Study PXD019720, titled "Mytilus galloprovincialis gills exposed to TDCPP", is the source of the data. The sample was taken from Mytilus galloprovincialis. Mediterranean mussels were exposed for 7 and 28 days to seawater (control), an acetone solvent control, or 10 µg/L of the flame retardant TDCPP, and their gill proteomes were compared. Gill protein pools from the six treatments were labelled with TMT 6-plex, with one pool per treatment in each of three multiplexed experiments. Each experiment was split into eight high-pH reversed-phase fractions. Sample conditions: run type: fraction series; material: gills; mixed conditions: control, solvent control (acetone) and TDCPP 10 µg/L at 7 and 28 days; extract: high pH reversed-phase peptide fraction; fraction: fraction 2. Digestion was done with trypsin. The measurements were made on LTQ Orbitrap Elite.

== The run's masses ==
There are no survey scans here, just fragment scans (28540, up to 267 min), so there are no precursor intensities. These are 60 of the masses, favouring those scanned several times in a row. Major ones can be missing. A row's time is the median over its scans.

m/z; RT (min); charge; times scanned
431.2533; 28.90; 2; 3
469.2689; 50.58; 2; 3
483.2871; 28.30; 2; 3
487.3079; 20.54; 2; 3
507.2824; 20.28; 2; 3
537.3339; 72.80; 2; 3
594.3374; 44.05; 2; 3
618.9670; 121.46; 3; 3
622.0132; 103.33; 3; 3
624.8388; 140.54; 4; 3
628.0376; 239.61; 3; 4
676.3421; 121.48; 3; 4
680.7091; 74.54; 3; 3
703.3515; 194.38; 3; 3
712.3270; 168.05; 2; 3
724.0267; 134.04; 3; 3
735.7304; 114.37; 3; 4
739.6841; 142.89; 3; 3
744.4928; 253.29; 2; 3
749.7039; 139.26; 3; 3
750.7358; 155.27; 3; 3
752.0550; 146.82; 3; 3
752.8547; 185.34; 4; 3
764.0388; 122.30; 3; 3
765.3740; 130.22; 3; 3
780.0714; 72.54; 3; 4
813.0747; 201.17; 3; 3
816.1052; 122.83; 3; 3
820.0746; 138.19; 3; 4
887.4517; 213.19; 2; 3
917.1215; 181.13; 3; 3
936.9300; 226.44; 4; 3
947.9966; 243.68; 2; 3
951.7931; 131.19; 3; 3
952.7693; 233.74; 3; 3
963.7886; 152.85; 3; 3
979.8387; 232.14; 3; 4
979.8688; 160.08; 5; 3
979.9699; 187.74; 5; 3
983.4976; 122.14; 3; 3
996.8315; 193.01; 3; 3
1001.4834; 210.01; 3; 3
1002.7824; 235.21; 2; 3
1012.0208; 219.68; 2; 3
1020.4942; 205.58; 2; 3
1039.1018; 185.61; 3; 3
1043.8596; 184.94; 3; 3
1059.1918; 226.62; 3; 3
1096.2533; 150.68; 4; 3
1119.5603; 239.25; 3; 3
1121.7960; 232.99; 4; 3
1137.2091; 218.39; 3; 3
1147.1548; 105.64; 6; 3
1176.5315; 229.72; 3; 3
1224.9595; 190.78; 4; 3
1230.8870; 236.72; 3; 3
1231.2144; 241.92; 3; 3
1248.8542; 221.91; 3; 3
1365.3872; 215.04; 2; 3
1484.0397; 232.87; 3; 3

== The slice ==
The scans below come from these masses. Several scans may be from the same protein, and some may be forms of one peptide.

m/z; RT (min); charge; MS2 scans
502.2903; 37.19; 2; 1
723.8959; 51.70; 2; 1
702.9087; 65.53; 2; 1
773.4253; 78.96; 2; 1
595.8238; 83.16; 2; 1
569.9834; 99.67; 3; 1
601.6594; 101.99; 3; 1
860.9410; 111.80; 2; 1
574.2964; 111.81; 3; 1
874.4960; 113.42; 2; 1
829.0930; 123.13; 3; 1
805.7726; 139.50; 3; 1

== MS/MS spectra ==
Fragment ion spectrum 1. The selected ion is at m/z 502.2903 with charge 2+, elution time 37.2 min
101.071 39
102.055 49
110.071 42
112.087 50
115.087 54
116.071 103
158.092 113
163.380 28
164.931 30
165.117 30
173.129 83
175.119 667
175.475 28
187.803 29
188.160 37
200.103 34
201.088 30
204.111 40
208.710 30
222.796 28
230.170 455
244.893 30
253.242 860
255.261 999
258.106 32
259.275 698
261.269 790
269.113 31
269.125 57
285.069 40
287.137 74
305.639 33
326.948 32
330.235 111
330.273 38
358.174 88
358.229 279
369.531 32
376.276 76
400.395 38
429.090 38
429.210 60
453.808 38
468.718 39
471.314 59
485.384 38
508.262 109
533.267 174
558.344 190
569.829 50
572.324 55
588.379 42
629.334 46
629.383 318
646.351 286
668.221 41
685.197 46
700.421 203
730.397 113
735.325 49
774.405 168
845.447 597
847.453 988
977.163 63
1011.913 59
Best match: [TMT6plex]-QISAAER (prob. 98%)
Matched peaks: Q immonium = 101.071; E immonium = 102.055; R-NH3 immonium = 112.087; y1-NH3 = 158.092; y1 = 175.119; whole tag = 230.170; y2-NH3 = 287.137; a1 = 330.235; y3-NH3 = 358.174; b1 = 358.229; y4-NH3 = 429.210; b2 = 471.314; y5 = 533.267; b3 = 558.344; y6-NH3 = 629.334; b4 = 629.383; y6 = 646.351; b5 = 700.421

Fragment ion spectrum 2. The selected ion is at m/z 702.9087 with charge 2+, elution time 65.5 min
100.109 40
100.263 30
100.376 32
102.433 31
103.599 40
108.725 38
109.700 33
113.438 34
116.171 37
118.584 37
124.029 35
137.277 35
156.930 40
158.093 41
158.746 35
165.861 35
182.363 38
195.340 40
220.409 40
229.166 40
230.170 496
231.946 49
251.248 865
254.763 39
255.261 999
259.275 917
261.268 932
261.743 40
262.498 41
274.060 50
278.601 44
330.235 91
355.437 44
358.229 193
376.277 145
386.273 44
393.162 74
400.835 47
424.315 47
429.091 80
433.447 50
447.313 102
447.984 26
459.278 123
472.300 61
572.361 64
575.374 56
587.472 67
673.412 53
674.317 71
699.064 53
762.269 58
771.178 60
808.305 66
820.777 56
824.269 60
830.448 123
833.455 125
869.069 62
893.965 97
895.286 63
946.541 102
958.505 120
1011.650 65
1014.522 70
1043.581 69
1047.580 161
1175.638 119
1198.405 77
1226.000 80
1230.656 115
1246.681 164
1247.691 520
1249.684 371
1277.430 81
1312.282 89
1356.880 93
Best match: [TMT6plex]-QTLEEQAK[TMT6plex] (prob. 90%)
Matched peaks: whole tag = 230.170; a1 = 330.235; b1 = 358.229; y1 = 376.277; y2 = 447.313; b2 = 459.278; b3 = 572.361; y3 = 575.374; b5 = 830.448; y5 = 833.455; y6 = 946.541; b6 = 958.505; y7 = 1047.580

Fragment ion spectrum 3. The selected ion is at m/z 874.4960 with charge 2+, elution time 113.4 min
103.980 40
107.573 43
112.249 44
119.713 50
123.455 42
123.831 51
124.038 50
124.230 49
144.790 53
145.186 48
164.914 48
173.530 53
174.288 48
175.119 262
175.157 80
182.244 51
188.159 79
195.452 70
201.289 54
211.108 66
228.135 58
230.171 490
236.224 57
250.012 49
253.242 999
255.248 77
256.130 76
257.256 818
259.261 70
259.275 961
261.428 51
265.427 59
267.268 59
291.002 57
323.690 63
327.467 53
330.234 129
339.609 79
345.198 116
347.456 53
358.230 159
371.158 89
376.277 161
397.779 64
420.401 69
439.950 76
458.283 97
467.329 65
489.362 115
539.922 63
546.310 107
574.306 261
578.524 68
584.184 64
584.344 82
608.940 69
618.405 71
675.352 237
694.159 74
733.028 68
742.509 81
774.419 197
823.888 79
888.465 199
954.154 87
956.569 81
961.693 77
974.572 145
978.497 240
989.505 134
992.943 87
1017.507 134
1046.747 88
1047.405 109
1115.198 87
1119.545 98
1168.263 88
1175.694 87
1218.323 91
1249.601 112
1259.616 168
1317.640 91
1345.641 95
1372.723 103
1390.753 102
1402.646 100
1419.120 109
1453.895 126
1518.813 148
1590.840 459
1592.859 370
Best match: [TMT6plex]-QSETVNELELK[TMT6plex] (prob. 99%)
Matched peaks: whole tag = 230.171; a1 = 330.234; b1 = 358.230; y1 = 376.277; y2 = 489.362; a3 = 546.310; b3 = 574.306; y3 = 618.405; b4 = 675.352; b5 = 774.419; b6 = 888.465; y6-H2O = 956.569; y6 = 974.572; b7 = 1017.507; b10 = 1372.723

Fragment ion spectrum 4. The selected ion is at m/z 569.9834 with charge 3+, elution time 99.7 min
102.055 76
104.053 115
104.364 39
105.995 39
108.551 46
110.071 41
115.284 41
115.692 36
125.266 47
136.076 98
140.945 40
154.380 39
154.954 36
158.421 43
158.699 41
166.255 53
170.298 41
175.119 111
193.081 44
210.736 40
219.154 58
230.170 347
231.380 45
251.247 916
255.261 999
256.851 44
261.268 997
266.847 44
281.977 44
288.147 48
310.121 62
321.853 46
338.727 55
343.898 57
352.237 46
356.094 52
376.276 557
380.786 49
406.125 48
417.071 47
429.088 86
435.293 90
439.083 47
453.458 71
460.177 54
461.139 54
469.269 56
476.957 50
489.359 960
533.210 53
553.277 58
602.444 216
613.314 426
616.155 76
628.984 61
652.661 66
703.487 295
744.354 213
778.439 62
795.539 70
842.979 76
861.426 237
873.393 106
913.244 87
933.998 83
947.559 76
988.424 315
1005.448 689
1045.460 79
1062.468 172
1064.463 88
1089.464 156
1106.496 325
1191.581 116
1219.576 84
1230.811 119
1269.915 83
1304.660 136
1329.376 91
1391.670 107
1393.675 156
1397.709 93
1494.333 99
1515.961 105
Best match: [TMT6plex]-ERDMEDTILK[TMT6plex] (prob. 75%); something else (prob. 25%)
Matched peaks: E immonium = 102.055; M immonium = 104.053; whole tag = 230.170; y1 = 376.276; y2 = 489.359; y3 = 602.444; b3-NH3 = 613.314; y4 = 703.487; b4-NH3 = 744.354; b5-NH3 = 873.393; y6 = 947.559; b6-NH3 = 988.424; b6 = 1005.448; b7-NH3 = 1089.464; b7 = 1106.496; a8 = 1191.581; b8 = 1219.576

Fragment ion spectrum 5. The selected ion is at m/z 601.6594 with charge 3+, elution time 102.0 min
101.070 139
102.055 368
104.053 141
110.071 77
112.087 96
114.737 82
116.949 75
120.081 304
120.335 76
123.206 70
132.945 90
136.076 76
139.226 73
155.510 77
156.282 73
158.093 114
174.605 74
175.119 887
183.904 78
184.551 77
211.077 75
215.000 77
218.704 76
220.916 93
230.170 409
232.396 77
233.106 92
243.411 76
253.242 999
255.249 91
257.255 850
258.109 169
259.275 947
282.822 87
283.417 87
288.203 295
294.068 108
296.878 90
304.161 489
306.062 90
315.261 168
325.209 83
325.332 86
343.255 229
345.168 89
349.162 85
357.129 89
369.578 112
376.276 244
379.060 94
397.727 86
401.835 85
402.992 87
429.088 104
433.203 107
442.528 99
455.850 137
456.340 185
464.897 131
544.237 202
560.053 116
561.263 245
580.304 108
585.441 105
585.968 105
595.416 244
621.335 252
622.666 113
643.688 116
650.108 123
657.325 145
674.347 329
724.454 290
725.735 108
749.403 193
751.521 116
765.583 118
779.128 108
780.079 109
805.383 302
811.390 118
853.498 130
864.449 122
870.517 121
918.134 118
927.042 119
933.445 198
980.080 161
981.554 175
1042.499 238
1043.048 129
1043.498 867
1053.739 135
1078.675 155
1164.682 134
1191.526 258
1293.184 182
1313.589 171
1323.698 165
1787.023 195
Best match: [TMT6plex]-LIREEQMLQEER (prob. 99%)
Matched peaks: Q immonium = 101.070; E immonium = 102.055; M immonium = 104.053; R-NH3 immonium = 112.087; y1-NH3 = 158.093; y1 = 175.119; whole tag = 230.170; y2 = 304.161; a1 = 315.261; b1 = 343.255; y3 = 433.203; b2 = 456.340; y4-NH3 = 544.237; y4 = 561.263; b3-NH3 = 595.416; y5-NH3 = 657.325; y5 = 674.347; b4-NH3 = 724.454; y6 = 805.383; b5-NH3 = 853.498; b5 = 870.517; y7 = 933.445; b6-NH3 = 981.554; y9 = 1191.526

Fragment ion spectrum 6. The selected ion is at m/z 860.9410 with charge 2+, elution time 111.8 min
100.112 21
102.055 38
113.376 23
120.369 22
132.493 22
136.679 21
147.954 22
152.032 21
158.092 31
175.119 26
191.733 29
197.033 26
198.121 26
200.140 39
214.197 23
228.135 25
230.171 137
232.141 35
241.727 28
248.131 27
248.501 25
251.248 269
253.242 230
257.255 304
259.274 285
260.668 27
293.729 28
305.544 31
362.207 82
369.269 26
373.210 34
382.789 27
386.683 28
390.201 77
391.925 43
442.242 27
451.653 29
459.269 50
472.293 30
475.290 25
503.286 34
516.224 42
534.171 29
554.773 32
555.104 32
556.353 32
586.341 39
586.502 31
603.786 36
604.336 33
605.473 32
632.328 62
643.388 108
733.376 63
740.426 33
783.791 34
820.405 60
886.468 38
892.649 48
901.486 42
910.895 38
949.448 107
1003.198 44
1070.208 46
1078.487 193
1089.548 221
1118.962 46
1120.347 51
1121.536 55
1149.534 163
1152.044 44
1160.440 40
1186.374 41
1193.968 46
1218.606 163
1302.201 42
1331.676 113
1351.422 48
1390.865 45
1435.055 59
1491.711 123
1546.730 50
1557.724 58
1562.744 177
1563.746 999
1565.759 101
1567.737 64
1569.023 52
Best match: [TMT6plex]-C[Carbamidomethyl]IETSEEAINIGR (prob. 99%)
Matched peaks: E immonium = 102.055; y1-NH3 = 158.092; y1 = 175.119; whole tag = 230.171; y2 = 232.141; a1 = 362.207; b1 = 390.201; y4-NH3 = 442.242; y4 = 459.269; a2 = 475.290; b2 = 503.286; a3 = 604.336; b3 = 632.328; y6 = 643.388; b4 = 733.376; b5 = 820.405; y8 = 901.486; b6 = 949.448; b7 = 1078.487; y10 = 1089.548; a8 = 1121.536; b8 = 1149.534; y11 = 1218.606; y12 = 1331.676

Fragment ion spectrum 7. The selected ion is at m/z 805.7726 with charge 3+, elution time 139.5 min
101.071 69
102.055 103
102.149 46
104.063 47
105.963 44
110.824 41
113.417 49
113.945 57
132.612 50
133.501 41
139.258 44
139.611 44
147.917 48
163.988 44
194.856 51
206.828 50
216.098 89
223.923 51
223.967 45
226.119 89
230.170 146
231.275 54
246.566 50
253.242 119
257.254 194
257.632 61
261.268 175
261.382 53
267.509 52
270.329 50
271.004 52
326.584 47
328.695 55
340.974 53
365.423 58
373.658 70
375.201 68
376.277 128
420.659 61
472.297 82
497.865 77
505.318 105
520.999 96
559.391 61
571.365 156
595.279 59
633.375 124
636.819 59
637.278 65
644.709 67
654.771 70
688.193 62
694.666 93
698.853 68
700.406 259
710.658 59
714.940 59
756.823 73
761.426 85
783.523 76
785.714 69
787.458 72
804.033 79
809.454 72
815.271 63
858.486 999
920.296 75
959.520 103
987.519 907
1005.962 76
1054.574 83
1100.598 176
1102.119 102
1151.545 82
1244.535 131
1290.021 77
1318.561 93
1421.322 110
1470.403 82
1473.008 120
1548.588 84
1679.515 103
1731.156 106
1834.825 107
Best match: [TMT6plex]-ELVETGELESQLPQQEK[TMT6plex] (prob. 99%)
Matched peaks: Q immonium = 101.071; E immonium = 102.055; whole tag = 230.170; y1 = 376.277; b2 = 472.297; y2 = 505.318; b3 = 571.365; y3 = 633.375; b4 = 700.406; y4 = 761.426; b6 = 858.486; a7 = 959.520; b7 = 987.519; b8 = 1100.598

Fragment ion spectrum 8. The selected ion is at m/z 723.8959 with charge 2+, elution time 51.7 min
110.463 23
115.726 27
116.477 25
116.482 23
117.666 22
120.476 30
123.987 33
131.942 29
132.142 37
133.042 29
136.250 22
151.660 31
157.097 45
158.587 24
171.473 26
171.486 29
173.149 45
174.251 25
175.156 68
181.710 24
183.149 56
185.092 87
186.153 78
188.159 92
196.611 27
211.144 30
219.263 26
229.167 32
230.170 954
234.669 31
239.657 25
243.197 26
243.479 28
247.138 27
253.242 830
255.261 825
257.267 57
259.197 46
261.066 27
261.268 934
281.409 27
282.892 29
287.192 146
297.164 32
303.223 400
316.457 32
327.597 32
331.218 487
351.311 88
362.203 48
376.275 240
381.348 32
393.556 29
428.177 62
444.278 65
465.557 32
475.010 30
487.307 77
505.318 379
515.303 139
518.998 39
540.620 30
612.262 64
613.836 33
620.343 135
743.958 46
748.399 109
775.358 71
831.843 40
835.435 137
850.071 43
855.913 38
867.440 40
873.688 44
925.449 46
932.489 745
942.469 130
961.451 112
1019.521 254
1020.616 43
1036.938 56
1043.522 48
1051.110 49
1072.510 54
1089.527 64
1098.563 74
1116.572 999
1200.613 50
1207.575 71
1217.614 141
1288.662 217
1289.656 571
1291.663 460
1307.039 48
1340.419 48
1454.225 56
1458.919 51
Best match: [TMT6plex]-TPSPSQDEK[TMT6plex] (prob. 99%)
Matched peaks: whole tag = 230.170; a1 = 303.223; b1 = 331.218; y1 = 376.275; int. PSQD = 428.177; a3 = 487.307; y2 = 505.318; b3 = 515.303; int. PSPSQD = 612.262; y3 = 620.343; y4 = 748.399; y5 = 835.435; b7-NH3 = 925.449; y6 = 932.489; b7 = 942.469; y7 = 1019.521; y8-H2O = 1098.563; y8 = 1116.572

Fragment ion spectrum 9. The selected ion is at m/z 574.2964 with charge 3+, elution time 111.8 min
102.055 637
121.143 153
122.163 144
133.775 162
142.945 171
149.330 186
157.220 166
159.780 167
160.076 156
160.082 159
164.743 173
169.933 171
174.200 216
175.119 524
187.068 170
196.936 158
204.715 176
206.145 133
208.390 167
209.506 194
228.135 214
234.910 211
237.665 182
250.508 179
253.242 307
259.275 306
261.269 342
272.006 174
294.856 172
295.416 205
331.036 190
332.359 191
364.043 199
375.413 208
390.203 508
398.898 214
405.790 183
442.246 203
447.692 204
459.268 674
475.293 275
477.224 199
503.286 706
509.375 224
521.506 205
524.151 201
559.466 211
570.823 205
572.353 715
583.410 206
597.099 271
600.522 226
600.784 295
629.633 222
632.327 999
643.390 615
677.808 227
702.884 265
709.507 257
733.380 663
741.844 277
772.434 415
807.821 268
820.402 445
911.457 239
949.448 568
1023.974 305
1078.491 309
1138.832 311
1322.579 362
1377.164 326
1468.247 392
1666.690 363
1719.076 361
The same neutral mass as scan 6, in a different charge state and at about the same time. Shared peaks include scan 6's b3, b4, b5, b6, b7, y1, y4 and y6.
Best match: [TMT6plex]-C[Carbamidomethyl]IETSEEAINIGR (prob. 99%)
Matched peaks: E immonium = 102.055; y1 = 175.119; b1 = 390.203; y4-NH3 = 442.246; y4 = 459.268; a2 = 475.293; b2 = 503.286; y5 = 572.353; b3 = 632.327; y6 = 643.390; b4 = 733.380; y7 = 772.434; b5 = 820.402; b6 = 949.448; b7 = 1078.491

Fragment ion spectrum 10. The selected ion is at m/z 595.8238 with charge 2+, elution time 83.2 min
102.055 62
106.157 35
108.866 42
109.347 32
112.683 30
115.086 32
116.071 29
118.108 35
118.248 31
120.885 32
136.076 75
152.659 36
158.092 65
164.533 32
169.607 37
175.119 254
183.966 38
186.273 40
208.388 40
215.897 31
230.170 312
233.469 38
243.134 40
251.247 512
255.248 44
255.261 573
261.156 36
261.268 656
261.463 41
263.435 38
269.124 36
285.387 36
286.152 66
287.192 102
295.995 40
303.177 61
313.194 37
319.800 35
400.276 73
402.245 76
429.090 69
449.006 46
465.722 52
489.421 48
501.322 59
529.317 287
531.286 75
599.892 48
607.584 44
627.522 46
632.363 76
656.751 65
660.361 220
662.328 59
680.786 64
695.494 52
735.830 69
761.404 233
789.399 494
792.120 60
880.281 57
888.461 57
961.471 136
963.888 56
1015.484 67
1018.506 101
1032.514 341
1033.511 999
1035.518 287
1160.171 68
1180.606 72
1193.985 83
Best match: [TMT6plex]-GIEMEVQR (prob. 95%)
Matched peaks: E immonium = 102.055; y1-NH3 = 158.092; y1 = 175.119; whole tag = 230.170; y2-NH3 = 286.152; b1 = 287.192; y2 = 303.177; b2 = 400.276; y3 = 402.245; a3 = 501.322; b3 = 529.317; y4 = 531.286; a4 = 632.363; b4 = 660.361; y5 = 662.328; a5 = 761.404; b5 = 789.399; b6 = 888.461

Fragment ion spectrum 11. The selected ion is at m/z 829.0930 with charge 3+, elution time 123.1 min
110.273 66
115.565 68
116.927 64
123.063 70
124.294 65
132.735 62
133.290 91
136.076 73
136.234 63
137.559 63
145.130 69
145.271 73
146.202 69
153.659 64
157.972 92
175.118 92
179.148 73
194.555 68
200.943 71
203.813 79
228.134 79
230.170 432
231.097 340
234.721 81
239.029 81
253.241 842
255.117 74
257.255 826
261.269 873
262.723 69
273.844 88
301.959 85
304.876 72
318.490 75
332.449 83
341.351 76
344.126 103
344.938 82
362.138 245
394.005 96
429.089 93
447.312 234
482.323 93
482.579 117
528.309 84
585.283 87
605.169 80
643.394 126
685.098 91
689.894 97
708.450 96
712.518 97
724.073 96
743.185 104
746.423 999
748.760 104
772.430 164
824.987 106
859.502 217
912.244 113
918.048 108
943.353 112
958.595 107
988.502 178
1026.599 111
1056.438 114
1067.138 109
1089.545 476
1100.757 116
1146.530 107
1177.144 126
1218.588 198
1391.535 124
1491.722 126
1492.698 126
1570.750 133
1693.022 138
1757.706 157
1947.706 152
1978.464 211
Relative to scan 6, this peptide measures about 764.39 Da heavier. The peaks in common include scan 6's y1, y6, y10 and y11.
Best match: [TMT6plex]-EYDK[TMT6plex]C[Carbamidomethyl]IETSEEAINIGR (prob. 90%)
Matched peaks: Y immonium = 136.076; y1 = 175.118; whole tag = 230.170; y6 = 643.394; y7 = 772.430; y9 = 988.502; y10 = 1089.545; y11 = 1218.588; y13 = 1491.722

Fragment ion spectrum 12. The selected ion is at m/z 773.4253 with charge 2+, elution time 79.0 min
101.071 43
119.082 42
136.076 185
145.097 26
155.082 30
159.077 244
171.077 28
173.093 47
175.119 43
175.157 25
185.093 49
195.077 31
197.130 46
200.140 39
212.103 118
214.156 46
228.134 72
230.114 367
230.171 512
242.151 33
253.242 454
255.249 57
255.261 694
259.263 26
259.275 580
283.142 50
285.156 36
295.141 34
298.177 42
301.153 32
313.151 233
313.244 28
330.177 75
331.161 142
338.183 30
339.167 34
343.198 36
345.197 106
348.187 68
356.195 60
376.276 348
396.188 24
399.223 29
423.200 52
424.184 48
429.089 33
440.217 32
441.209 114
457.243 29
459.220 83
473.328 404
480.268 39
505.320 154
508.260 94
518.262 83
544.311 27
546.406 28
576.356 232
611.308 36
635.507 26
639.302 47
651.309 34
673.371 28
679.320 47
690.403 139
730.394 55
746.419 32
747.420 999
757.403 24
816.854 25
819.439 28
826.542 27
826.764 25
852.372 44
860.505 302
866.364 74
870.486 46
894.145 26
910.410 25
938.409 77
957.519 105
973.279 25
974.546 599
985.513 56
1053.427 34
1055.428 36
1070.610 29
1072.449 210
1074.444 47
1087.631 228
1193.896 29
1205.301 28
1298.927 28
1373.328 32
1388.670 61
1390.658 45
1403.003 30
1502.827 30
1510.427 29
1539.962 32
Best match: TGATQINIGNAEK[TMT6plex] (prob. 99%)
Matched peaks: Q immonium = 101.071; int. AT-CO = 145.097; int. AT-H2O = 155.082; b2 = 159.077; int. AT = 173.093; int. IN-CO = 200.140; b3-H2O = 212.103; int. QI-CO = 214.156; int. IN = 228.134; b3 = 230.114; whole tag = 230.171; int. QI = 242.151; int. ATQ-H2O = 283.142; int. NIG = 285.156; int. ATQ = 301.153; b4-H2O = 313.151; b4 = 331.161; int. TQI = 343.198; int. QIN = 356.195; y1 = 376.276; b5-H2O = 441.209; int. TQIN = 457.243; b5 = 459.220; y2 = 505.320; y3 = 576.356; y4-NH3 = 673.371; y4 = 690.403; y5-NH3 = 730.394; y5 = 747.420; y6 = 860.505; y7-NH3 = 957.519; y7 = 974.546; y8-NH3 = 1070.610; y8 = 1087.631

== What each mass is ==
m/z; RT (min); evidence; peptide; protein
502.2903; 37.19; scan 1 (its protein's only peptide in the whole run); [TMT6plex]-QISAAER; Leukotriene A(4) hydrolase (A0A8B6EJU1) (rests on one peptide)
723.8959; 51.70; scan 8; [TMT6plex]-TPSPSQDEK[TMT6plex]; Tripeptidyl-peptidase 2 (A0A8B6H8W7)
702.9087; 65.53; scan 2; [TMT6plex]-QTLEEQAK[TMT6plex]; Uncharacterized protein (A0A8B6E764)
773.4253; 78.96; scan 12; TGATQINIGNAEK[TMT6plex]; Endophilin-B (A0A8B6EMN7)
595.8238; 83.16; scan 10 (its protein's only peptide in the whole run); [TMT6plex]-GIEMEVQR; UBA-like domain-containing protein (A0A8B6CHZ6) (rests on one peptide)
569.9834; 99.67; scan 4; [TMT6plex]-ERDMEDTILK[TMT6plex] (uncertain); Meiosis-specific nuclear structural protein 1 (A0A8B6FQY4), if the peptide is right
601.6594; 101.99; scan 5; [TMT6plex]-LIREEQMLQEER; Meiosis-specific nuclear structural protein 1 (A0A8B6FQY4)
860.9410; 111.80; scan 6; [TMT6plex]-C[Carbamidomethyl]IETSEEAINIGR; Stress-induced-phosphoprotein 1 (A0A8B6HJH3)
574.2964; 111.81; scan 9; [TMT6plex]-C[Carbamidomethyl]IETSEEAINIGR; Stress-induced-phosphoprotein 1 (A0A8B6HJH3)
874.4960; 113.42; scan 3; [TMT6plex]-QSETVNELELK[TMT6plex]; Uncharacterized protein (A0A8B6GAU2)
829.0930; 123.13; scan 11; [TMT6plex]-EYDK[TMT6plex]C[Carbamidomethyl]IETSEEAINIGR; Stress-induced-phosphoprotein 1 (A0A8B6HJH3)
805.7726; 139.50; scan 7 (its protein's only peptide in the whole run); [TMT6plex]-ELVETGELESQLPQQEK[TMT6plex]; Thioredoxin domain-containing protein (A0A8B6DZP1) (rests on one peptide)

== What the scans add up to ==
- Scans 6, 9 and 11: 2 peptides of Stress-induced-phosphoprotein 1 (MGAL_10B006565, A0A8B6HJH3). These scans cover residues 291-307 of its 557 residues.